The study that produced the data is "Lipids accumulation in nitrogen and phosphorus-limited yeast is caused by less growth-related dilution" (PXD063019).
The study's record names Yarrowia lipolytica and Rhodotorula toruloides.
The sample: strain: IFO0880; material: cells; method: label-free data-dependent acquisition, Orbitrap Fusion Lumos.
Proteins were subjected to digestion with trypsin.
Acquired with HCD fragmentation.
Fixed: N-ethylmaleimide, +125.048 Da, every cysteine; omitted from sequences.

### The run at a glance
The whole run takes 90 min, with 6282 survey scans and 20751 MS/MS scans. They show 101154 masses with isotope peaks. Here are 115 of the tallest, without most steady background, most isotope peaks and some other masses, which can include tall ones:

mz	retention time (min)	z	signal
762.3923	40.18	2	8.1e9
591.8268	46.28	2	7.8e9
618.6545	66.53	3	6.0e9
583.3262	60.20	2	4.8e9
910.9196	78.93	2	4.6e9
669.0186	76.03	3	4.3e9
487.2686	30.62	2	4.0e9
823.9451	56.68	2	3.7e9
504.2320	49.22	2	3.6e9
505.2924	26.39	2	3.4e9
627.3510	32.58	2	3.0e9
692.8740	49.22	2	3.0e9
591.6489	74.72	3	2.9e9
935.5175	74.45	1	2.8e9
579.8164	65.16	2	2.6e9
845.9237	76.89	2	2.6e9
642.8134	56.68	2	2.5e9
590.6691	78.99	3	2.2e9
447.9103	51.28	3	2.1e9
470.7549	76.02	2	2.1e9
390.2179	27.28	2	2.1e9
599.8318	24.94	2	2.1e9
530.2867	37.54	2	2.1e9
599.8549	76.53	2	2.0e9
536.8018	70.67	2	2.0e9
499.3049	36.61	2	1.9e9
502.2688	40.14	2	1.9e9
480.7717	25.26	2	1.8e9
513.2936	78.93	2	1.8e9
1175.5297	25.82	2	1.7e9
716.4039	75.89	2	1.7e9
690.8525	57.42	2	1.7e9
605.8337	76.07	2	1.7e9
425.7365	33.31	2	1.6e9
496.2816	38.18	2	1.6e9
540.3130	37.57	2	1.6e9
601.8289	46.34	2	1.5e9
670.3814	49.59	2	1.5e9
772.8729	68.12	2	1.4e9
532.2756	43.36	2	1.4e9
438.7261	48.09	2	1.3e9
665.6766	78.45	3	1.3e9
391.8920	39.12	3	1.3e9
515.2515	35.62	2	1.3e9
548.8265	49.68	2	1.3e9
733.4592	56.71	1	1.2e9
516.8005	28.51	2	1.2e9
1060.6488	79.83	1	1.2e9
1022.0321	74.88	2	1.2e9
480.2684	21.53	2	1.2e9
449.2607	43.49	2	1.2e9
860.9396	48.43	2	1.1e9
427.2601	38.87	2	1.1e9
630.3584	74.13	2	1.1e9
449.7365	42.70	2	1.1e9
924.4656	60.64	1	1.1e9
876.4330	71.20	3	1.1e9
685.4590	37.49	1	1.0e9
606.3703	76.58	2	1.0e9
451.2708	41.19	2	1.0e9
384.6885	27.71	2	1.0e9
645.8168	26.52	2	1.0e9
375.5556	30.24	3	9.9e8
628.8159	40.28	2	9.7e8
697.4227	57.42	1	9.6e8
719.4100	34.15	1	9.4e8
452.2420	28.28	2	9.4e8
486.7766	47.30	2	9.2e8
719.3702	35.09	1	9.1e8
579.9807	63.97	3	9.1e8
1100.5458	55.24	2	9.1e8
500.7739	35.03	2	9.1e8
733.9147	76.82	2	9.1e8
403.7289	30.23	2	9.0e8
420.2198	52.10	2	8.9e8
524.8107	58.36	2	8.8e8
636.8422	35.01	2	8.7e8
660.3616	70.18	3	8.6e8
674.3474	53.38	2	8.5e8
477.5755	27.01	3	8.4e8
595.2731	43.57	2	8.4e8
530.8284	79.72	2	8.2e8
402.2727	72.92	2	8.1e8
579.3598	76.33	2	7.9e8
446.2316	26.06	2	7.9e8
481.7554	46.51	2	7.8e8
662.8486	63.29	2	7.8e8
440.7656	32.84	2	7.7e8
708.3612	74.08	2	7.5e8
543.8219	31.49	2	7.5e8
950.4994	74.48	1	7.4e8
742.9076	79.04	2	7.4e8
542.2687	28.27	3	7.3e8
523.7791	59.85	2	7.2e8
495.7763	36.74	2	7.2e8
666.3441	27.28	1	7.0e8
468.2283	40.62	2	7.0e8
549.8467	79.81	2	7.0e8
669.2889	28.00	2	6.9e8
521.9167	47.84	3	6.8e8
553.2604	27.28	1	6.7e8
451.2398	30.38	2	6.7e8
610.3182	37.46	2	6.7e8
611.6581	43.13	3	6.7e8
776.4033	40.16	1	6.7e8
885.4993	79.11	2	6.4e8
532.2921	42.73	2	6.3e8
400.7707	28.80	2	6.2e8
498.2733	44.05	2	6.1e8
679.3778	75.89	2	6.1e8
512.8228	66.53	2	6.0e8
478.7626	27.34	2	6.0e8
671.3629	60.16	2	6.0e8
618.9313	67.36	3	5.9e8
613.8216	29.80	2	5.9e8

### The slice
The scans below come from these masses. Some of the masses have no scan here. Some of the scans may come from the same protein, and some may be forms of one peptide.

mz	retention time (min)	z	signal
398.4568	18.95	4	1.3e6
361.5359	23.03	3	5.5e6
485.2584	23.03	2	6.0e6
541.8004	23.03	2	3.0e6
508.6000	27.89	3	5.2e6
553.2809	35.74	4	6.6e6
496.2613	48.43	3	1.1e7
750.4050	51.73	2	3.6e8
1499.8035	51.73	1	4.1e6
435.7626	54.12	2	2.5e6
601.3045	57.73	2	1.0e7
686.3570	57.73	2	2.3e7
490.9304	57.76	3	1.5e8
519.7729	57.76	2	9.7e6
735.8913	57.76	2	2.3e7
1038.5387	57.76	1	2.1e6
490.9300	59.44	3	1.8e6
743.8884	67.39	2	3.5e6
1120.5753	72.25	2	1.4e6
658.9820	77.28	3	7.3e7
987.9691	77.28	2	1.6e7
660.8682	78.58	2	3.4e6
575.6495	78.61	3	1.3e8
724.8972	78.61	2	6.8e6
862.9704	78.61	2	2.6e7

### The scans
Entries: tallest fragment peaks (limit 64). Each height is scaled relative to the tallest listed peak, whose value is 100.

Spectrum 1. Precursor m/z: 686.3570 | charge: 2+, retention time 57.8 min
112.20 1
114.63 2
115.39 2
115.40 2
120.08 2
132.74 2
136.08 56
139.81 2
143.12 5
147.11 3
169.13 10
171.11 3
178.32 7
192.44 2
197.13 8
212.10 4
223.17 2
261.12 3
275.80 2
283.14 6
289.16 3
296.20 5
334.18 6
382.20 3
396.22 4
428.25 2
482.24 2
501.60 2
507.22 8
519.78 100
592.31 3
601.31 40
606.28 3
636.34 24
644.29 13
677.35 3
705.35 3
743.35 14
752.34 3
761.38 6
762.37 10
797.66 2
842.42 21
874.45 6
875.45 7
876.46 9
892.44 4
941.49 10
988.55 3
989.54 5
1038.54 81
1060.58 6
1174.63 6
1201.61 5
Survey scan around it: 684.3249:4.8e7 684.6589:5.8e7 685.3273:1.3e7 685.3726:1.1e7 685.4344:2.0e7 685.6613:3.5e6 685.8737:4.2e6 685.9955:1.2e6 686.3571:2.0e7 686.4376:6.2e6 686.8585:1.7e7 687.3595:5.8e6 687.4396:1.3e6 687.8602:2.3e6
Match: GLYPVVVHGMGDK
How sure: almost certain, 99%
What each peak is: {"136.08": "Imm-Y", "143.12": "a2", "147.11": "y1", "169.13": "int. PV-CO", "171.11": "b2", "197.13": "int. PV", "261.12": "int. YP", "296.20": "int. PVV", "334.18": "b3", "507.22": "y5", "519.78": "y10++", "592.31": "y11-H2O++", "601.31": "y11++", "644.29": "y6", "677.35": "parent-H2O++", "743.35": "y7", "842.42": "y8", "941.49": "y9", "1038.54": "y10", "1201.61": "y11"}

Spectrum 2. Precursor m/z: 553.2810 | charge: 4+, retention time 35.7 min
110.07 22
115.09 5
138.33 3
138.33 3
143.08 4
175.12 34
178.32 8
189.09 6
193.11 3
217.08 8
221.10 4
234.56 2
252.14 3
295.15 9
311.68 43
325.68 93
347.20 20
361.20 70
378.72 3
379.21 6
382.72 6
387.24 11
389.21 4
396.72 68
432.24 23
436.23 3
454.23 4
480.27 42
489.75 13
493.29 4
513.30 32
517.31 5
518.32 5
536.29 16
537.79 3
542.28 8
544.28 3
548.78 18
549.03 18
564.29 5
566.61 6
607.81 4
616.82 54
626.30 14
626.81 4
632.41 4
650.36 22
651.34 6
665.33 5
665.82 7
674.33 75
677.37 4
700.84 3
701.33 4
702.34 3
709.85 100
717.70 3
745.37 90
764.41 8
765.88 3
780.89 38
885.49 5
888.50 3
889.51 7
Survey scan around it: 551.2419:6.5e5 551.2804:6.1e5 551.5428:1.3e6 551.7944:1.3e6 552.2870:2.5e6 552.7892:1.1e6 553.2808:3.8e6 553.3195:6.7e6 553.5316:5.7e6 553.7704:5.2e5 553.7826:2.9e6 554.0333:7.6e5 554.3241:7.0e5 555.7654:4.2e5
Match: RWLGHAAAN(+0.98)GTDADRETIVR
How sure: almost certain, 99%
What each peak is: {"110.07": "Imm-H", "115.09": "int. AA-CO", "143.08": "int. AA", "175.12": "y1", "189.09": "int. TD-CO", "217.08": "int. TD", "325.68": "b5++", "361.20": "b6++", "378.72": "y6-NH3++", "379.21": "int. LGHA", "387.24": "y6++", "396.72": "b7++", "432.24": "b8++", "436.23": "y7-NH3++", "480.27": "y8++", "489.75": "b9++", "513.30": "b4", "537.79": "y9++", "548.78": "parent-H2O++++", "549.03": "parent-NH3++++", "566.61": "y16+++", "607.81": "y11-H2O++", "616.82": "y11++", "626.30": "b12++", "650.36": "b5", "665.33": "y12-H2O++", "665.82": "y12-NH3++", "674.33": "y12++", "700.84": "y13-H2O++", "701.33": "y13-NH3++", "709.85": "y13++", "745.37": "y14++", "780.89": "y15++", "888.50": "y7"}

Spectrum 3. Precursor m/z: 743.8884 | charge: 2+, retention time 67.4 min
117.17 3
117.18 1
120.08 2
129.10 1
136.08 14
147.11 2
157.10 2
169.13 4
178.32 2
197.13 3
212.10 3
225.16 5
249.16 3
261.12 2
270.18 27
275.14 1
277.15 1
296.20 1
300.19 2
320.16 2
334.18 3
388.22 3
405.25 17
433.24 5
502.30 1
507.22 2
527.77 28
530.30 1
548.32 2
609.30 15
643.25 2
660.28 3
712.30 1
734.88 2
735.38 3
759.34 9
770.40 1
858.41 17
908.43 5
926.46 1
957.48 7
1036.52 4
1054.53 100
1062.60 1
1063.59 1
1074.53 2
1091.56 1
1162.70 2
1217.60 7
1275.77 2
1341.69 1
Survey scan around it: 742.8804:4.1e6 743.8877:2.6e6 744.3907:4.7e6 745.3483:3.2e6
Compared with scan 1, the neutral mass is about 115.06 Da heavier. Recurring here: that scan's y1. Moved by the same mass: that scan's y6 to 759.34 (y7 here), y7 to 858.41 (y8 here), y8 to 957.48 (y9 here).
Match: VGLYPVVVHGM(+15.99)GDK
How sure: almost certain, 98%
What each peak is: {"129.10": "a2", "136.08": "Imm-Y", "147.11": "y1", "157.10": "b2", "169.13": "int. PV-CO", "197.13": "int. PV", "249.16": "int. LY-CO", "261.12": "int. YP", "270.18": "b3", "277.15": "int. LY", "296.20": "int. PVV", "334.18": "int. GLY", "405.25": "a4", "433.24": "b4", "502.30": "a5", "527.77": "y10++", "530.30": "b5", "609.30": "y11++", "643.25": "y6-NH3", "660.28": "y6", "734.88": "parent-H2O++", "735.38": "parent-NH3++", "759.34": "y7", "858.41": "y8", "957.48": "y9", "1036.52": "y10-H2O", "1054.53": "y10", "1217.60": "y11"}

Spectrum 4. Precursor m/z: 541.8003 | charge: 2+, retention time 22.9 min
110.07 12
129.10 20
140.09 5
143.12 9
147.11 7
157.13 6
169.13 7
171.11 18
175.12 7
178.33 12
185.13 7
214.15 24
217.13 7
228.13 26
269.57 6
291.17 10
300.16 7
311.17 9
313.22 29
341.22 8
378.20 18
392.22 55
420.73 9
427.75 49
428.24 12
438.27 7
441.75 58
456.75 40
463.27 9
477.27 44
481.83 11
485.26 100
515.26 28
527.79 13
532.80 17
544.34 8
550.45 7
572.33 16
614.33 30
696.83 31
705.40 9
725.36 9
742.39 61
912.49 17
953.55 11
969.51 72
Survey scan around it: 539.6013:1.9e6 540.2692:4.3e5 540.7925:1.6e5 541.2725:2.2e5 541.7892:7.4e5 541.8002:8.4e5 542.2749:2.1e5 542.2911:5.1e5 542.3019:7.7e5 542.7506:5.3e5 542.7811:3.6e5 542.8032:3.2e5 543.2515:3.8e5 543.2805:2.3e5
Match: IGGIQVHSSGK
How sure: almost certain, 99%
What each peak is: {"110.07": "Imm-H", "129.10": "y1-H2O", "143.12": "a2", "147.11": "y1", "171.11": "b2", "228.13": "b3", "291.17": "y3", "313.22": "a4", "341.22": "b4", "378.20": "y4", "428.24": "y8++", "456.75": "y9++", "485.26": "y10++", "515.26": "y5", "532.80": "parent-H2O++", "614.33": "y6", "705.40": "b7", "725.36": "y7-NH3", "742.39": "y7", "912.49": "y9", "969.51": "y10"}

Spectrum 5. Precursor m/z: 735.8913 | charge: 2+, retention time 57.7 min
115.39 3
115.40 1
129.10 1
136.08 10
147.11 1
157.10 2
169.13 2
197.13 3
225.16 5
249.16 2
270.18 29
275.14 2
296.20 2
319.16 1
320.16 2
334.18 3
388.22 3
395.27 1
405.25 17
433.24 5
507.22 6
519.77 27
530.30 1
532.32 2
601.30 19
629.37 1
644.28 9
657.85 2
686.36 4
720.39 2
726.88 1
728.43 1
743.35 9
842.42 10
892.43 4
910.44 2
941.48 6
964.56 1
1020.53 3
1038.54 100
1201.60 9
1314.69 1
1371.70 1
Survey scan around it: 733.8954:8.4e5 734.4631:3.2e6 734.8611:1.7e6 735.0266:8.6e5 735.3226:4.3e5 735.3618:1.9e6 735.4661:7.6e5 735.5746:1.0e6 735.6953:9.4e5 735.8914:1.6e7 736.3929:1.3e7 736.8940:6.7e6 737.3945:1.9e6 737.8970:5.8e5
Compared with scan 3, the neutral mass is about 15.99 Da lighter. Recurring here: scan 3's b2, b3, b4, b5 and y1. Moved by the same mass: scan 3's y6 to 644.28, y7 to 743.35, y8 to 842.42, y9 to 941.48, y10 to 1038.54.
Match: VGLYPVVVHGMGDK
How sure: almost certain, 99%
What each peak is: {"129.10": "a2", "136.08": "Imm-Y", "147.11": "y1", "157.10": "b2", "169.13": "int. PV-CO", "197.13": "int. PV", "270.18": "b3", "296.20": "int. PVV", "319.16": "y3", "334.18": "int. GLY", "395.27": "int. PVVV", "405.25": "a4", "433.24": "b4", "507.22": "y5", "519.77": "y10++", "530.30": "b5", "532.32": "int. PVVVH", "601.30": "y11++", "629.37": "b6", "644.28": "y6", "657.85": "y12++", "686.36": "y13++", "726.88": "parent-H2O++", "728.43": "b7", "743.35": "y7", "842.42": "y8", "941.48": "y9", "964.56": "b9", "1020.53": "y10-H2O", "1038.54": "y10", "1201.60": "y11", "1314.69": "y12", "1371.70": "y13"}

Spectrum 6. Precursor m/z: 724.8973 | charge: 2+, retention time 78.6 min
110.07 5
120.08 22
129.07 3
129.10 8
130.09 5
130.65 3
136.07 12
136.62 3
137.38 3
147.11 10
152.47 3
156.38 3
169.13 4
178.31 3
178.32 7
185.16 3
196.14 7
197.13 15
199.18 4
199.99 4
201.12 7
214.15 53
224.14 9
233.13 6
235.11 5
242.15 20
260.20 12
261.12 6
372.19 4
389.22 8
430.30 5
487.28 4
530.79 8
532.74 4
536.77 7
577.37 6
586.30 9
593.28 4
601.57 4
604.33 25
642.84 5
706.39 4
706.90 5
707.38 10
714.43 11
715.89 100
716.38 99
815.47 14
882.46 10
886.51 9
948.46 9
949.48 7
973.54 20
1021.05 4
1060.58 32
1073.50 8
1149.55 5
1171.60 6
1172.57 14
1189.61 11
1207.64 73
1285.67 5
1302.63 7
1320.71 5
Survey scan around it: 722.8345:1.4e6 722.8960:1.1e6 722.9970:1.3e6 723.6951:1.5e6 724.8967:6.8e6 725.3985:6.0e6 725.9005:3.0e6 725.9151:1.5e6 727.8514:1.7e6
Match: QIFSSATHFAVLK
How sure: almost certain, 99%
What each peak is: {"110.07": "Imm-H", "120.08": "Imm-F", "129.10": "y1-H2O", "130.09": "y1-NH3", "147.11": "y1", "214.15": "a2", "224.14": "b2-H2O", "235.11": "int. FS", "242.15": "b2", "260.20": "y2", "372.19": "b3-NH3", "389.22": "b3", "430.30": "y4", "487.28": "y9++", "530.79": "y10++", "536.77": "b10-H2O++", "577.37": "y5", "586.30": "b11-H2O++", "604.33": "y11++", "642.84": "b12-H2O++", "714.43": "y6", "715.89": "parent-H2O++", "716.38": "parent-NH3++", "815.47": "y7", "886.51": "y8", "973.54": "y9", "1060.58": "y10", "1073.50": "b10-NH3", "1171.60": "b11-H2O", "1172.57": "b11-NH3", "1189.61": "b11", "1207.64": "y11", "1285.67": "b12-NH3", "1320.71": "y12"}

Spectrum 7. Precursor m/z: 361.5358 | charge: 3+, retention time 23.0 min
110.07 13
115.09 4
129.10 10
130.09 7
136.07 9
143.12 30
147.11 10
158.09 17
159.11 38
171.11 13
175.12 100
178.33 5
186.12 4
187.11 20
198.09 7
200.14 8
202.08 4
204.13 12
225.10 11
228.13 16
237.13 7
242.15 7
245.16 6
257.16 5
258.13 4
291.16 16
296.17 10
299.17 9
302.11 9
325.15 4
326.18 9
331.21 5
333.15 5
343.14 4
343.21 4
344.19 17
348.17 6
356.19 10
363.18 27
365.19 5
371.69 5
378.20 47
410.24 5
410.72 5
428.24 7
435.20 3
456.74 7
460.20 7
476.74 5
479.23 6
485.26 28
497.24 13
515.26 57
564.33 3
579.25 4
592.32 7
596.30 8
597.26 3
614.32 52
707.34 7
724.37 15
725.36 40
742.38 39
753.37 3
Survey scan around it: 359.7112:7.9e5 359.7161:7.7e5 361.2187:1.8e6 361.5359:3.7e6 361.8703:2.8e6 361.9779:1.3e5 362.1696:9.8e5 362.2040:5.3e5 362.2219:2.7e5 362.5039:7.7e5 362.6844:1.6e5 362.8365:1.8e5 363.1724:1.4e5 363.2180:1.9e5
The same neutral mass as scan 4, in a different charge state and at about the same time. The peaks in common include scan 4's y3, y4, y5, y6, y7, y8++, y9++ and y10++.
Match: IGGIQVHSSGK
How sure: almost certain, 99%
What each peak is: {"110.07": "Imm-H", "129.10": "y1-H2O", "130.09": "y1-NH3", "143.12": "a2", "147.11": "y1", "171.11": "b2", "186.12": "y2-H2O", "187.11": "y2-NH3", "200.14": "a3", "204.13": "y2", "225.10": "int. HS", "228.13": "b3", "237.13": "int. VH", "242.15": "int. IQ", "258.13": "y5++", "291.16": "y3", "299.17": "int. GIQ", "356.19": "int. GGIQ", "363.18": "y7-NH3++", "365.19": "int. QVH", "371.69": "y7++", "378.20": "y4", "428.24": "y8++", "456.74": "y9++", "476.74": "y10-NH3++", "485.26": "y10++", "497.24": "y5-H2O", "515.26": "y5", "614.32": "y6", "724.37": "y7-H2O", "725.36": "y7-NH3", "742.38": "y7"}

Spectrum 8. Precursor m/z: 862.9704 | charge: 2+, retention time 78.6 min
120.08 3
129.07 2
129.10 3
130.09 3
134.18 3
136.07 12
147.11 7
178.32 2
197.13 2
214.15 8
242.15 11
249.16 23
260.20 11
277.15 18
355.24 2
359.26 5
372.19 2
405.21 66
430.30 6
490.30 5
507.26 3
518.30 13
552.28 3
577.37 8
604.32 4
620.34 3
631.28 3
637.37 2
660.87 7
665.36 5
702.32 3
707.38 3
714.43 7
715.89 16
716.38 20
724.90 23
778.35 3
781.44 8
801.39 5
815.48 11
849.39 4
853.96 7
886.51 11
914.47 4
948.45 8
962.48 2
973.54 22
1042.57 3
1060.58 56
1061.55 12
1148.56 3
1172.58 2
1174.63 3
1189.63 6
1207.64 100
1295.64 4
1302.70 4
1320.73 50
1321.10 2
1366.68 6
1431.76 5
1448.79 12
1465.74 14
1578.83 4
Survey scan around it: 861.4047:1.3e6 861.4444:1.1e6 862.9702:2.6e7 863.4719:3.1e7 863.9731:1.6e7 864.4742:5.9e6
Relative to scan 6, this peptide measures about 276.15 Da heavier. The two peak together, so the shorter may have broken off the longer in the ion source. Shared peaks include that scan's y6, y7, y8, y9, y10, y11, y11++ and y12. Shifted by that mass: scan 6's b2 to 518.30 (b4 here), b3 to 665.36 (b5 here), b11 to 1465.74 (b13 here).
Match: YLQIFSSATHFAVLK
How sure: almost certain, 99%
What each peak is: {"120.08": "Imm-F", "129.10": "y1-H2O", "130.09": "y1-NH3", "136.07": "Imm-Y", "147.11": "y1", "214.15": "int. LQ-CO", "242.15": "int. LQ", "249.16": "a2", "260.20": "y2", "277.15": "b2", "355.24": "int. LQI", "359.26": "y3", "405.21": "b3", "430.30": "y4", "490.30": "a4", "518.30": "b4", "577.37": "y5", "604.32": "y11++", "637.37": "a5", "660.87": "y12++", "665.36": "b5", "714.43": "y6", "715.89": "y13-H2O++", "716.38": "y13-NH3++", "724.90": "y13++", "781.44": "y14++", "815.48": "y7", "853.96": "parent-H2O++", "886.51": "y8", "973.54": "y9", "1042.57": "y10-H2O", "1060.58": "y10", "1148.56": "b10", "1189.63": "y11-H2O", "1207.64": "y11", "1295.64": "b11", "1320.73": "y12", "1366.68": "b12", "1431.76": "y13-NH3", "1448.79": "y13", "1465.74": "b13", "1578.83": "b14"}

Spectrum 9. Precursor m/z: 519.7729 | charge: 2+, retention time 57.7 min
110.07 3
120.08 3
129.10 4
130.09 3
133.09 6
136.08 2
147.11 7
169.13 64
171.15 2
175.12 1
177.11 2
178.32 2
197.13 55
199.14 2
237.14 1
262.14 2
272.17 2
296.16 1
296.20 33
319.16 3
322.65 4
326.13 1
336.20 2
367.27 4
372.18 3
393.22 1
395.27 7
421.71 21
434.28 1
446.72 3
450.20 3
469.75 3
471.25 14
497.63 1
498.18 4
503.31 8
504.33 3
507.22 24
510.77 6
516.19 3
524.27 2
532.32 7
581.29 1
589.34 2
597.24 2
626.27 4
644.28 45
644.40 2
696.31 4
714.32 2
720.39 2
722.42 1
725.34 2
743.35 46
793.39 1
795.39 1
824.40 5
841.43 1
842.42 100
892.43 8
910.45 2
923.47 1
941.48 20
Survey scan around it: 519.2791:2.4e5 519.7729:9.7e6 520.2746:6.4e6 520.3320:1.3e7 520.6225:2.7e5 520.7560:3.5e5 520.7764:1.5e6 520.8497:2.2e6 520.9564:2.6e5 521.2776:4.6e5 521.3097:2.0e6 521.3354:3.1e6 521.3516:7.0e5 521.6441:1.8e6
Against scan 1, the neutral mass is about 333.17 Da lighter. The two peak together, so the shorter may have broken off the longer in the ion source. Shared peaks include that scan's y1, y5, y6, y7, y8 and y9.
Match: PVVVHGMGDK
How sure: almost certain, 99%
What each peak is: {"110.07": "Imm-H", "129.10": "y1-H2O", "130.09": "y1-NH3", "147.11": "y1", "169.13": "a2", "171.15": "int. VV-CO", "197.13": "b2", "199.14": "int. VV", "237.14": "int. VH", "262.14": "y2", "296.20": "b3", "319.16": "y3", "322.65": "y6++", "326.13": "int. HGM", "336.20": "int. VVH", "367.27": "a4", "372.18": "y7++", "393.22": "int. VVHG", "395.27": "b4", "421.71": "y8++", "446.72": "b9++", "450.20": "y4", "471.25": "y9++", "504.33": "a5", "507.22": "y5", "510.77": "parent-H2O++", "532.32": "b5", "589.34": "b6", "626.27": "y6-H2O", "644.28": "y6", "720.39": "b7", "725.34": "y7-H2O", "743.35": "y7", "824.40": "y8-H2O", "842.42": "y8", "892.43": "b9", "923.47": "y9-H2O", "941.48": "y9"}

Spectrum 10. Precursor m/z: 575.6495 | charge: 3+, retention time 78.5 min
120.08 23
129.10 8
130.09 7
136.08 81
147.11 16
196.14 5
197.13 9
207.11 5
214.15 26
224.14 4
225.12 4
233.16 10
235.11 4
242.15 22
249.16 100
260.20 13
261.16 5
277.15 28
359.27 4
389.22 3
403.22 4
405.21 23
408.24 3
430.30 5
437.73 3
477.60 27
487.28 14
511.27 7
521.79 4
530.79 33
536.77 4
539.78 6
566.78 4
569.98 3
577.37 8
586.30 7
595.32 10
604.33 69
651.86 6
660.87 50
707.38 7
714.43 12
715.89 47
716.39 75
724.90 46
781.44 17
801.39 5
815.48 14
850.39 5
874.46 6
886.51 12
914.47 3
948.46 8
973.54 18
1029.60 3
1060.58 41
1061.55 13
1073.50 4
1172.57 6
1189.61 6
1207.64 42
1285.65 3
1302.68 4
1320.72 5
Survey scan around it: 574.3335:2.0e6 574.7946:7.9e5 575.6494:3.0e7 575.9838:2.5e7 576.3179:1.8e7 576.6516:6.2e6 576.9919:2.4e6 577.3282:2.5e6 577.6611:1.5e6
Same neutral mass as scan 8, in a different charge state and at about the same time. The peaks in common include that scan's y9, y10, y11, y11++, y12, y12++, y13++ and y14++.
Match: YLQIFSSATHFAVLK
How sure: almost certain, 99%
What each peak is: {"120.08": "Imm-F", "129.10": "y1-H2O", "130.09": "y1-NH3", "136.08": "Imm-Y", "147.11": "y1", "207.11": "int. FS-CO", "214.15": "int. LQ-CO", "233.16": "int. IF-CO", "235.11": "int. FS", "242.15": "int. LQ", "249.16": "a2", "260.20": "y2", "261.16": "int. IF", "277.15": "b2", "359.27": "y3", "389.22": "int. QIF", "405.21": "b3", "408.24": "y7++", "430.30": "y4", "487.28": "y9++", "521.79": "y10-H2O++", "530.79": "y10++", "569.98": "parent-NH3+++", "577.37": "y5", "595.32": "y11-H2O++", "604.33": "y11++", "651.86": "y12-H2O++", "660.87": "y12++", "714.43": "y6", "715.89": "y13-H2O++", "716.39": "y13-NH3++", "724.90": "y13++", "781.44": "y14++", "815.48": "y7", "886.51": "y8", "973.54": "y9", "1060.58": "y10", "1207.64": "y11", "1320.72": "y12"}

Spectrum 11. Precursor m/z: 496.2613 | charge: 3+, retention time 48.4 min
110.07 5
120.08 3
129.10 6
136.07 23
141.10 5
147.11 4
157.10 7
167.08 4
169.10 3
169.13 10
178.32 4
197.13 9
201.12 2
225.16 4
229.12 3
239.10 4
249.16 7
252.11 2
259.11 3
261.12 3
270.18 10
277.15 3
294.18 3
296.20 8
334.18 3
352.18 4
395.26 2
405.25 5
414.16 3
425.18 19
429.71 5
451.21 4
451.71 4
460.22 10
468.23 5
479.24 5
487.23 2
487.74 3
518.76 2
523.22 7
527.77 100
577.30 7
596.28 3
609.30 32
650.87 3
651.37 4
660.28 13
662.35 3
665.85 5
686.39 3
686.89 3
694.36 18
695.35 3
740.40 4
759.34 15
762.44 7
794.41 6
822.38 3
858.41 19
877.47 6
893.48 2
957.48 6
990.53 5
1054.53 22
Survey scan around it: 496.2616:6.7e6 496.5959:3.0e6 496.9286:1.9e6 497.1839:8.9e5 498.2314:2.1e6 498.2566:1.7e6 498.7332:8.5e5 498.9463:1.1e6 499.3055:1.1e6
The same neutral mass as scan 3, in a different charge state, but 19 min earlier. Recurring here: scan 3's y1, y6, y7, y8, y9, y10, y10++ and y11++.
Match: VGLYPVVVHGM(+15.99)GDK
How sure: almost certain, 99%
What each peak is: {"110.07": "Imm-H", "129.10": "a2", "136.07": "Imm-Y", "147.11": "y1", "157.10": "b2", "169.13": "int. PV-CO", "197.13": "int. PV", "249.16": "int. LY-CO", "261.12": "int. YP", "270.18": "b3", "277.15": "int. LY", "296.20": "int. PVV", "334.18": "int. GLY", "395.26": "int. PVVV", "429.71": "y8++", "479.24": "y9++", "518.76": "y10-H2O++", "523.22": "y5", "527.77": "y10++", "577.30": "y11-CH4SO++", "596.28": "y6-CH4SO", "609.30": "y11++", "660.28": "y6", "662.35": "y13-CH4SO++", "665.85": "y12++", "694.36": "y13++", "695.35": "y7-CH4SO", "759.34": "y7", "794.41": "y8-CH4SO", "858.41": "y8", "893.48": "y9-CH4SO", "957.48": "y9", "990.53": "y10-CH4SO", "1054.53": "y10"}

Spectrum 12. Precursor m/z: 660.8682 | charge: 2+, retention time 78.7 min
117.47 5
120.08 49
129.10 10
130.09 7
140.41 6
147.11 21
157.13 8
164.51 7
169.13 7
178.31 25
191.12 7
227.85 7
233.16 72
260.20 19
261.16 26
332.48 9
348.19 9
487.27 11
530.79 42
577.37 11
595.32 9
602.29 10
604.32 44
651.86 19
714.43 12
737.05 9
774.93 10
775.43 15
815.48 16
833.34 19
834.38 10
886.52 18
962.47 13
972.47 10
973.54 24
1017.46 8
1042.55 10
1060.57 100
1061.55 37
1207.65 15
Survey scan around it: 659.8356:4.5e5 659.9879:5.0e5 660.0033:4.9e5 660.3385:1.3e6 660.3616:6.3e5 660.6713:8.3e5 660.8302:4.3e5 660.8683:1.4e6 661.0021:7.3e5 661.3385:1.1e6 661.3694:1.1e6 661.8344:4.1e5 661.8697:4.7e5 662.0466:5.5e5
Against scan 6, this peptide measures about 128.06 Da lighter. Recurring here: that scan's y7, y8, y9, y9++, y10, y10++, y11 and y11++. Moved by the same mass: scan 6's b3 to 261.16 (b2 here), b11 to 1061.55 (b10 here).
Match: IFSSATHFAVLK
How sure: almost certain, 99%
What each peak is: {"120.08": "Imm-F", "129.10": "y1-H2O", "130.09": "y1-NH3", "147.11": "y1", "233.16": "a2", "260.20": "y2", "261.16": "b2", "348.19": "b3", "487.27": "y9++", "530.79": "y10++", "577.37": "y5", "595.32": "y11-H2O++", "604.32": "y11++", "651.86": "parent-H2O++", "714.43": "y6", "815.48": "y7", "886.52": "y8", "962.47": "b9", "973.54": "y9", "1042.55": "y10-H2O", "1060.57": "y10", "1061.55": "b10", "1207.65": "y11"}

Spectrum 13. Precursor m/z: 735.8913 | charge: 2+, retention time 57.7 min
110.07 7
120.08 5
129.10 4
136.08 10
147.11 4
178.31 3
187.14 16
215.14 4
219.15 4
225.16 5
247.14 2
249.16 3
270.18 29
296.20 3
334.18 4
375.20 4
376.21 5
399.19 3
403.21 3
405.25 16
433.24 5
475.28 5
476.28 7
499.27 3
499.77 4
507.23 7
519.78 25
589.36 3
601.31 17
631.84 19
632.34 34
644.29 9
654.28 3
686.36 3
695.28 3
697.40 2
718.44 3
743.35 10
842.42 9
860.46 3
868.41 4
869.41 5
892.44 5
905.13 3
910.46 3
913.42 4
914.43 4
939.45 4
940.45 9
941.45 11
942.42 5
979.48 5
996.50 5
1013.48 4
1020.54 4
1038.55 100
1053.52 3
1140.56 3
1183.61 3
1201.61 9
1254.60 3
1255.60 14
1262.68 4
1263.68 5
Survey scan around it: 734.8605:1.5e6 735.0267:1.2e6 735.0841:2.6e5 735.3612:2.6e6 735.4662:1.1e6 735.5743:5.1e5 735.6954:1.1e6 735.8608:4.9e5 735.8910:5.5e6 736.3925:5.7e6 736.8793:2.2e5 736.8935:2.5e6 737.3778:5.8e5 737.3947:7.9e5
Same precursor as scan 5 and at about the same time. Shared peaks include that scan's y6, y7, y8, y10, y10++, y11, y11++ and y13++.
Match: VGLYPVVVHGMGDK
How sure: almost certain, 99%
What each peak is: {"110.07": "Imm-H", "129.10": "a2", "136.08": "Imm-Y", "147.11": "y1", "270.18": "b3", "296.20": "int. PVV", "334.18": "int. GLY", "405.25": "a4", "433.24": "b4", "507.23": "y5", "519.78": "y10++", "601.31": "y11++", "644.29": "y6", "686.36": "y13++", "743.35": "y7", "842.42": "y8", "1020.54": "y10-H2O", "1038.55": "y10", "1183.61": "y11-H2O", "1201.61": "y11"}

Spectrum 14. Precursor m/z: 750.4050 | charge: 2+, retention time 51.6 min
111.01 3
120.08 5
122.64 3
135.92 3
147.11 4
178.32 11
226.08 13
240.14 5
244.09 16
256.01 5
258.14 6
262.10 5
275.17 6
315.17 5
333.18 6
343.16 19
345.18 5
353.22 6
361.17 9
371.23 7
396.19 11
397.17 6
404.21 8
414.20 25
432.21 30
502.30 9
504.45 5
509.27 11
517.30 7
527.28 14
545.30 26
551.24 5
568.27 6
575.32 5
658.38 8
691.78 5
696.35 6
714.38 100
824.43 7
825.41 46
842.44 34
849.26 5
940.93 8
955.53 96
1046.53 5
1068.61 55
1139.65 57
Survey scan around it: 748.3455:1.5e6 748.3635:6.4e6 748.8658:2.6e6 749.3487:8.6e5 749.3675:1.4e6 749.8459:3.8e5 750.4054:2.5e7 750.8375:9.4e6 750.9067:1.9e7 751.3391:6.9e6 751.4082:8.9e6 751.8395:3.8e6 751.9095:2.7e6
Match: SSSVAIIQPDNLQK
How sure: almost certain, 99%
What each peak is: {"147.11": "y1", "244.09": "b3-H2O", "258.14": "y2-NH3", "262.10": "b3", "275.17": "y2", "333.18": "a4", "343.16": "b4-H2O", "345.18": "int. SSVA", "361.17": "b4", "371.23": "y3-NH3", "404.21": "a5", "414.20": "b5-H2O", "432.21": "b5", "502.30": "y4", "517.30": "a6", "527.28": "b6-H2O", "545.30": "b6", "568.27": "int. PDNLQ", "658.38": "b7", "714.38": "y6", "824.43": "y7-H2O", "825.41": "y7-NH3", "842.44": "y7", "955.53": "y8", "1068.61": "y9", "1139.65": "y10"}

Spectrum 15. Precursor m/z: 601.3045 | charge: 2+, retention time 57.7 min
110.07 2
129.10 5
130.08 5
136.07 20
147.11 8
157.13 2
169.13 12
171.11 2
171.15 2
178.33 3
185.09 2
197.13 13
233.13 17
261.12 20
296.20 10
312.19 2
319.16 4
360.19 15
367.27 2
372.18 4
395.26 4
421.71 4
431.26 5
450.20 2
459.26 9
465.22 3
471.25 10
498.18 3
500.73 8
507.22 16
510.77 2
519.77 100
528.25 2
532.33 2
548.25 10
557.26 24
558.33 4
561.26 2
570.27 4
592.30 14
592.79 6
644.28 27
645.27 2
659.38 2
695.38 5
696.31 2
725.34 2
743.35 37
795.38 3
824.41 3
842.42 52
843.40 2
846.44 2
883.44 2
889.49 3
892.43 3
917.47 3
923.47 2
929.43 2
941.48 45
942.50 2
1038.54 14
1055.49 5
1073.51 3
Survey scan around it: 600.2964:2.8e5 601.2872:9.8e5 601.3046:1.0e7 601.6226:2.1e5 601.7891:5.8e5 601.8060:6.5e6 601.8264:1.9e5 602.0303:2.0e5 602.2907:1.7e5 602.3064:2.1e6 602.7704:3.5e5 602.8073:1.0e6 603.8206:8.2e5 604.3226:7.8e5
Against scan 9, this peptide measures about 163.06 Da heavier. The two peak together, so the shorter may have broken off the longer in the ion source. Recurring here: scan 9's y5, y6, y7, y7++, y8, y8++, y9 and y9++. Moved by the same mass: that scan's b2 to 360.19 (b3 here), b3 to 459.26 (b4 here), b4 to 558.33 (b5 here), b5 to 695.38 (b6 here), b7 to 883.44 (b8 here).
Match: YPVVVHGMGDK
How sure: almost certain, 99%
What each peak is: {"110.07": "Imm-H", "129.10": "y1-H2O", "130.08": "y1-NH3", "136.07": "Imm-Y", "147.11": "y1", "169.13": "int. PV-CO", "197.13": "int. PV", "233.13": "a2", "261.12": "b2", "296.20": "int. PVV", "319.16": "y3", "360.19": "b3", "372.18": "y7++", "395.26": "int. PVVV", "421.71": "y8++", "431.26": "a4", "450.20": "y4", "459.26": "b4", "471.25": "y9++", "507.22": "y5", "510.77": "y10-H2O++", "519.77": "y10++", "528.25": "b10++", "532.33": "int. PVVVH", "558.33": "b5", "592.30": "parent-H2O++", "592.79": "parent-NH3++", "644.28": "y6", "695.38": "b6", "725.34": "y7-H2O", "743.35": "y7", "824.41": "y8-H2O", "842.42": "y8", "883.44": "b8", "923.47": "y9-H2O", "941.48": "y9", "1038.54": "y10", "1055.49": "b10"}

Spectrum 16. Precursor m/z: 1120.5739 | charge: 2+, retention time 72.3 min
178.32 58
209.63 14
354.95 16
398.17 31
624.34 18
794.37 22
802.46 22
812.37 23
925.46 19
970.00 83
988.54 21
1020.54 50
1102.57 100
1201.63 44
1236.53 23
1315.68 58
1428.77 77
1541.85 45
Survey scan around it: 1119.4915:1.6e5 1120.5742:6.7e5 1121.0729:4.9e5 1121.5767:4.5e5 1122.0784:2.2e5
Match: AETPDGQILNVNADVATAELAK
How sure: highly likely, 90%
What each peak is: {"794.37": "b8-H2O", "802.46": "y8", "812.37": "b8", "925.46": "b9", "970.00": "y19++", "988.54": "y10", "1020.54": "y20++", "1102.57": "y11", "1201.63": "y12", "1315.68": "y13", "1428.77": "y14", "1541.85": "y15"}

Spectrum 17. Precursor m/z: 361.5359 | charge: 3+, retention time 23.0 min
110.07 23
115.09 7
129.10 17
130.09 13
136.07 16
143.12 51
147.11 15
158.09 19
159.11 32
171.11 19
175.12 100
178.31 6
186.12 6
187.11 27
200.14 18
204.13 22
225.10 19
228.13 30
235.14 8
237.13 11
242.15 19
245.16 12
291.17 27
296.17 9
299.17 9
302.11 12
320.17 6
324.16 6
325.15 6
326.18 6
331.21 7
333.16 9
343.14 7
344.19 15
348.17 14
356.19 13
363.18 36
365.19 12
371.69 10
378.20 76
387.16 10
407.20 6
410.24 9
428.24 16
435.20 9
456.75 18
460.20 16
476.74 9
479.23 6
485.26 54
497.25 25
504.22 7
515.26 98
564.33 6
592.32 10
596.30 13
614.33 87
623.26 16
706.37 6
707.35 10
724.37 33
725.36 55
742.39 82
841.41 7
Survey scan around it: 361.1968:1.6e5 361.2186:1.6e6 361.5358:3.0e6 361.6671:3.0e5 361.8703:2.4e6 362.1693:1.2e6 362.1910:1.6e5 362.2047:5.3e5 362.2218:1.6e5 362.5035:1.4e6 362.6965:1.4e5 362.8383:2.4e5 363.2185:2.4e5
The same neutral mass as scan 4, at another charge and at about the same time. The peaks in common include that scan's y3, y4, y5, y6, y7, y8++, y9++ and y10++.
Match: IGGIQVHSSGK
How sure: almost certain, 99%
What each peak is: {"110.07": "Imm-H", "129.10": "y1-H2O", "130.09": "y1-NH3", "143.12": "a2", "147.11": "y1", "171.11": "b2", "186.12": "y2-H2O", "187.11": "y2-NH3", "200.14": "a3", "204.13": "y2", "225.10": "int. HS", "228.13": "b3", "237.13": "int. VH", "242.15": "int. IQ", "291.17": "y3", "299.17": "int. GIQ", "324.16": "int. VHS", "356.19": "int. GGIQ", "363.18": "y7-NH3++", "365.19": "int. QVH", "371.69": "y7++", "378.20": "y4", "428.24": "y8++", "456.75": "y9++", "476.74": "y10-NH3++", "485.26": "y10++", "497.25": "y5-H2O", "515.26": "y5", "614.33": "y6", "724.37": "y7-H2O", "725.36": "y7-NH3", "742.39": "y7"}

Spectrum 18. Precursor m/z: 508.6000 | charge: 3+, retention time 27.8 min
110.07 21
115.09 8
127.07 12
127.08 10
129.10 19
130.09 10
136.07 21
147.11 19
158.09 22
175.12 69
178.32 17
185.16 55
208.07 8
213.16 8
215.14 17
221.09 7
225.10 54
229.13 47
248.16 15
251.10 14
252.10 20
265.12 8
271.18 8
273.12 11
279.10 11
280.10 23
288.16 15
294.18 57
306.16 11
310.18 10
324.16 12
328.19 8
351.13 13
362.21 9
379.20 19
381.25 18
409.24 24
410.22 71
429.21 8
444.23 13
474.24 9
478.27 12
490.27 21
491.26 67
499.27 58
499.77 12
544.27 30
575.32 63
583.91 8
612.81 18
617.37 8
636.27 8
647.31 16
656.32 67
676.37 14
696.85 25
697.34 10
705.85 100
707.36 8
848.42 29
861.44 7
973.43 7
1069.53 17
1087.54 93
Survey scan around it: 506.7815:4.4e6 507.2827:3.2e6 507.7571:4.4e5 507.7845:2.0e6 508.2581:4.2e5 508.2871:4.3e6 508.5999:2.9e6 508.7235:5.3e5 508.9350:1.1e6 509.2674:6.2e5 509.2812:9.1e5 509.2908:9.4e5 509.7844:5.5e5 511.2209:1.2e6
Match: IVSHPEGQTPVMTK
How sure: almost certain, 99%
What each peak is: {"110.07": "Imm-H", "129.10": "y1-H2O", "130.09": "y1-NH3", "147.11": "y1", "185.16": "a2", "213.16": "b2", "225.10": "int. SH", "248.16": "y2", "288.16": "y5++", "306.16": "int. VSH-H2O", "324.16": "int. VSH", "379.20": "y3", "478.27": "y4", "544.27": "y10++", "575.32": "y5", "612.81": "y11++", "647.31": "y12-H2O++", "656.32": "y12++", "676.37": "y6", "696.85": "y13-H2O++", "697.34": "y13-NH3++", "705.85": "y13++", "848.42": "b8", "861.44": "y8", "1069.53": "y10-H2O", "1087.54": "y10"}

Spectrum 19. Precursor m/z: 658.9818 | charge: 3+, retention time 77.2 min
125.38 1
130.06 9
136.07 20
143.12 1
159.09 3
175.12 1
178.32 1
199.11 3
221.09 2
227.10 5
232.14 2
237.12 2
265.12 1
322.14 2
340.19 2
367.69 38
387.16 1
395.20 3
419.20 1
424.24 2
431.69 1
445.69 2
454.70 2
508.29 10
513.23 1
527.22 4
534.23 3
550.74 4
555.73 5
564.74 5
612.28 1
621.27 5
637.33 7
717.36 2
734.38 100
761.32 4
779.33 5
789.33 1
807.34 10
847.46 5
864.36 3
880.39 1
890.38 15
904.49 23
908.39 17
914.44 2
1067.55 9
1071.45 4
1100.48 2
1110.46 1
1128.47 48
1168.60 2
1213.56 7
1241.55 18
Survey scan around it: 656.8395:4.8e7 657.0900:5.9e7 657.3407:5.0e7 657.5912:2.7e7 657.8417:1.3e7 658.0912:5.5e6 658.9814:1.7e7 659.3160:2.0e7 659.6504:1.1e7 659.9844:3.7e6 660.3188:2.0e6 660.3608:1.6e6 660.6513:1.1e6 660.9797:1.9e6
Match: RFDDSWTYGLPELYGR
How sure: almost certain, 99%
What each peak is: {"136.07": "Imm-Y", "159.09": "Imm-W", "175.12": "y1", "199.11": "int. PE-CO", "221.09": "int. YG", "227.10": "int. PE", "232.14": "y2", "237.12": "int. TY-CO", "265.12": "int. TY", "322.14": "int. TYG", "340.19": "int. LPE", "367.69": "y6++", "395.20": "y3", "419.20": "b3", "424.24": "y7++", "445.69": "b7-H2O++", "454.70": "b7++", "508.29": "y4", "527.22": "b8-H2O++", "534.23": "b4", "555.73": "b9-H2O++", "564.74": "b9++", "612.28": "b10-H2O++", "621.27": "b5", "637.33": "y5", "717.36": "y6-NH3", "734.38": "y6", "789.33": "b6-H2O", "807.34": "b6", "847.46": "y7", "880.39": "a7", "890.38": "b7-H2O", "904.49": "y8", "908.39": "b7", "1067.55": "y9", "1071.45": "b8", "1100.48": "a9", "1110.46": "b9-H2O", "1128.47": "b9", "1168.60": "y10", "1213.56": "a10", "1241.55": "b10"}

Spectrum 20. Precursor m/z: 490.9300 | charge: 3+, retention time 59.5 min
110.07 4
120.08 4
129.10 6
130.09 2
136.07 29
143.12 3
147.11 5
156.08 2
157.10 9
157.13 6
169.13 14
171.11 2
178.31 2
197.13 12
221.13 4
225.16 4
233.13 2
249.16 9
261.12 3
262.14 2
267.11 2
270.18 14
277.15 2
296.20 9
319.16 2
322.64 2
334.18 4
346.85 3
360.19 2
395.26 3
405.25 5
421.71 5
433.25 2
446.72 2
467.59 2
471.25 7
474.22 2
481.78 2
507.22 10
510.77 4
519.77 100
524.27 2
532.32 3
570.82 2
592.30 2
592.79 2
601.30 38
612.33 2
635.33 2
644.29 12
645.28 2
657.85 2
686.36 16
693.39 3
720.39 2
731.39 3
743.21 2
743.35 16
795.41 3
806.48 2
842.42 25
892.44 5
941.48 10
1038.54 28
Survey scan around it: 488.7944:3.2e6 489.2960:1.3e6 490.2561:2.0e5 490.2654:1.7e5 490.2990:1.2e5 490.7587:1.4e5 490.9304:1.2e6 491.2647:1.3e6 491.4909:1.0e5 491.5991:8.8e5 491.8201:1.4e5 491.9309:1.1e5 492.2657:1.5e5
The same neutral mass as scan 5, at another charge, but 2 min later. Shared peaks include scan 5's y7, y8, y9, y10, y10++, y11++, y12++ and y13++.
Match: VGLYPVVVHGMGDK
How sure: almost certain, 99%
What each peak is: {"110.07": "Imm-H", "129.10": "a2", "130.09": "y1-NH3", "136.07": "Imm-Y", "143.12": "int. GL-CO", "147.11": "y1", "157.10": "b2", "169.13": "int. PV-CO", "171.11": "int. GL", "197.13": "int. PV", "233.13": "int. YP-CO", "249.16": "int. LY-CO", "261.12": "int. YP", "262.14": "y2", "270.18": "b3", "277.15": "int. LY", "296.20": "int. PVV", "319.16": "y3", "322.64": "y6++", "334.18": "int. GLY", "360.19": "int. YPV", "395.26": "int. PVVV", "405.25": "a4", "421.71": "y8++", "433.25": "b4", "471.25": "y9++", "507.22": "y5", "510.77": "y10-H2O++", "519.77": "y10++", "532.32": "int. PVVVH", "592.30": "y11-H2O++", "592.79": "y11-NH3++", "601.30": "y11++", "657.85": "y12++", "686.36": "y13++", "743.35": "y7", "842.42": "y8", "941.48": "y9", "1038.54": "y10"}

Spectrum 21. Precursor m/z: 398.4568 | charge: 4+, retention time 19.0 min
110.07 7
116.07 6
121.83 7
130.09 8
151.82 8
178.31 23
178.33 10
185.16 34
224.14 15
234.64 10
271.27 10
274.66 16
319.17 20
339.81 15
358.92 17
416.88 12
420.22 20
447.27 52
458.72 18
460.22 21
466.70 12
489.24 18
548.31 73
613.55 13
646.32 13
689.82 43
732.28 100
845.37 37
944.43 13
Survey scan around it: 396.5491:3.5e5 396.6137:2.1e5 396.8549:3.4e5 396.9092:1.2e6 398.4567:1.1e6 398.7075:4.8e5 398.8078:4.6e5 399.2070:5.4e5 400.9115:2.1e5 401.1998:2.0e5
Match: VLSERDEDVTSGRK
How sure: highly likely, 90%
What each peak is: {"130.09": "y1-NH3", "185.16": "a2", "224.14": "y4++", "274.66": "y5++", "447.27": "y4", "460.22": "y12+++", "548.31": "y5", "646.32": "y11++", "689.82": "y12++", "944.43": "b8"}

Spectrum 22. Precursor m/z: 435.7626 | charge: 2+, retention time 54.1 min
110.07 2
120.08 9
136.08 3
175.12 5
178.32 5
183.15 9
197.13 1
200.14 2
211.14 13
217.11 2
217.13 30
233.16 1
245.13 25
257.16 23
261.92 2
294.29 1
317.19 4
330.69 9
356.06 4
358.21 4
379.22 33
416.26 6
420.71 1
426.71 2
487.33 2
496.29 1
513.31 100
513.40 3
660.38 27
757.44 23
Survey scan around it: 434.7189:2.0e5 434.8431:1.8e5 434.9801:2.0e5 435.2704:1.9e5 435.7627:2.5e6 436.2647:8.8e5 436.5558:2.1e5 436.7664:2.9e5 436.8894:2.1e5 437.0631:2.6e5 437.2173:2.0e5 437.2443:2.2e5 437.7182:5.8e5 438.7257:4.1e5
Match: IPFPVAAR
How sure: almost certain, 99%
What each peak is: {"120.08": "Imm-F", "175.12": "y1", "183.15": "a2", "197.13": "int. PV", "211.14": "b2", "217.13": "int. PF-CO", "245.13": "int. PF", "257.16": "y5++", "317.19": "y3", "330.69": "y6++", "358.21": "b3", "379.22": "y7++", "416.26": "y4", "496.29": "y5-NH3", "513.31": "y5", "660.38": "y6", "757.44": "y7"}

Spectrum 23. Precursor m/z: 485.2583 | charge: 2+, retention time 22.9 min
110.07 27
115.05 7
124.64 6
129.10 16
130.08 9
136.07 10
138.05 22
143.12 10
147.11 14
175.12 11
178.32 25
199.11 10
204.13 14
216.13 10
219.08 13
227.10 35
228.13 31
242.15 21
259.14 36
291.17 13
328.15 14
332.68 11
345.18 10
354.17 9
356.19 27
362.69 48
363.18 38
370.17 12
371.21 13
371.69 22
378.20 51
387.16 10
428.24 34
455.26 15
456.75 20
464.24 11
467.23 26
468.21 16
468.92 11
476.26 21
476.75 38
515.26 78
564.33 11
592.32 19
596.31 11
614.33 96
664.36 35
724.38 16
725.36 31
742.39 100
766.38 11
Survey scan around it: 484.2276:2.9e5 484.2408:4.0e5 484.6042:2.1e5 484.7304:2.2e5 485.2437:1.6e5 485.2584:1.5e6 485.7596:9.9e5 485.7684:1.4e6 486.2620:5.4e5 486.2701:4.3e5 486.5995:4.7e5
Compared with scan 7, the neutral mass is about 113.08 Da lighter. The two peak together, so the shorter may have broken off the longer in the ion source. Shared peaks include scan 7's y3, y4, y5, y6, y7, y7++, y8++ and y9++. Shifted by that mass: scan 7's b3 to 115.05 (b2 here).
Match: GGIQVHSSGK
How sure: almost certain, 99%
What each peak is: {"110.07": "Imm-H", "115.05": "b2", "129.10": "y1-H2O", "130.08": "y1-NH3", "147.11": "y1", "204.13": "y2", "228.13": "b3", "242.15": "int. IQ", "291.17": "y3", "356.19": "b4", "362.69": "y7-H2O++", "363.18": "y7-NH3++", "371.69": "y7++", "378.20": "y4", "428.24": "y8++", "455.26": "b5", "456.75": "y9++", "476.26": "parent-H2O++", "476.75": "parent-NH3++", "515.26": "y5", "592.32": "b6", "596.31": "y6-H2O", "614.33": "y6", "724.38": "y7-H2O", "725.36": "y7-NH3", "742.39": "y7", "766.38": "b8"}

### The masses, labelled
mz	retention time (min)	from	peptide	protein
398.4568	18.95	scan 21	VLSERDEDVTSGRK	acetylglutamate kinase (A0A0K3CIA0)
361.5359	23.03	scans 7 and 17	IGGIQVHSSGK	acetylglutamate kinase (A0A0K3CIA0)
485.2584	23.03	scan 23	GGIQVHSSGK	acetylglutamate kinase (A0A0K3CIA0)
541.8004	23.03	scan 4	IGGIQVHSSGK	acetylglutamate kinase (A0A0K3CIA0)
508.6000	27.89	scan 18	IVSHPEGQTPVMTK	acetylglutamate kinase (A0A0K3CIA0)
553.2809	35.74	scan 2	RWLGHAAAN(+0.98)GTDADRETIVR	acetylglutamate kinase (A0A0K3CIA0)
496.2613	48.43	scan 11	VGLYPVVVHGM(+15.99)GDK	acetylglutamate kinase (A0A0K3CIA0)
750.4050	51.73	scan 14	SSSVAIIQPDNLQK	acetylglutamate kinase (A0A0K3CIA0)
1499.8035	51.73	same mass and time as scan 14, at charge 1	SSSVAIIQPDNLQK	acetylglutamate kinase (A0A0K3CIA0)
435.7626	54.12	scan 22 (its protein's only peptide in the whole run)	IPFPVAAR	NCS3 allantoate transporter (A0A511K9Z6) (rests on one peptide)
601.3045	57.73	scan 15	YPVVVHGMGDK	acetylglutamate kinase (A0A0K3CIA0)
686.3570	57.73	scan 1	GLYPVVVHGMGDK	acetylglutamate kinase (A0A0K3CIA0)
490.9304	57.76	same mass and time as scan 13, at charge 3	VGLYPVVVHGMGDK	acetylglutamate kinase (A0A0K3CIA0)
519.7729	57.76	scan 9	PVVVHGMGDK	acetylglutamate kinase (A0A0K3CIA0)
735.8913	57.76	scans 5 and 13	VGLYPVVVHGMGDK	acetylglutamate kinase (A0A0K3CIA0)
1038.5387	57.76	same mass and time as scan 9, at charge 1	PVVVHGMGDK	acetylglutamate kinase (A0A0K3CIA0)
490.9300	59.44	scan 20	VGLYPVVVHGMGDK	acetylglutamate kinase (A0A0K3CIA0)
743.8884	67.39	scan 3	VGLYPVVVHGM(+15.99)GDK	acetylglutamate kinase (A0A0K3CIA0)
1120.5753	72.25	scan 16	AETPDGQILNVNADVATAELAK	acetylglutamate kinase (A0A0K3CIA0)
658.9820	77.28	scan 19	RFDDSWTYGLPELYGR	acetylglutamate kinase (A0A0K3CIA0)
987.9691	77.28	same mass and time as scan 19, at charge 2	RFDDSWTYGLPELYGR	acetylglutamate kinase (A0A0K3CIA0)
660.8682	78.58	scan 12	IFSSATHFAVLK	acetylglutamate kinase (A0A0K3CIA0)
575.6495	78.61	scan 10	YLQIFSSATHFAVLK	acetylglutamate kinase (A0A0K3CIA0)
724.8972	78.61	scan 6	QIFSSATHFAVLK	acetylglutamate kinase (A0A0K3CIA0)
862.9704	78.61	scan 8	YLQIFSSATHFAVLK	acetylglutamate kinase (A0A0K3CIA0)

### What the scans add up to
- Scans 1, 2, 3, 4, 5, 6, 7, 8, 9, 10, 11, 12, 13, 14, 15, 16, 17, 18, 19, 20, 21 and 23: 15 peptides of acetylglutamate kinase (FGENESH: predicted gene_10.67, A0A0K3CIA0). These scans cover residues 63-82, 96-110, 133-146, 245-266, 330-343, 378-391, 420-433, 682-697 and 860-870 of its 909 residues.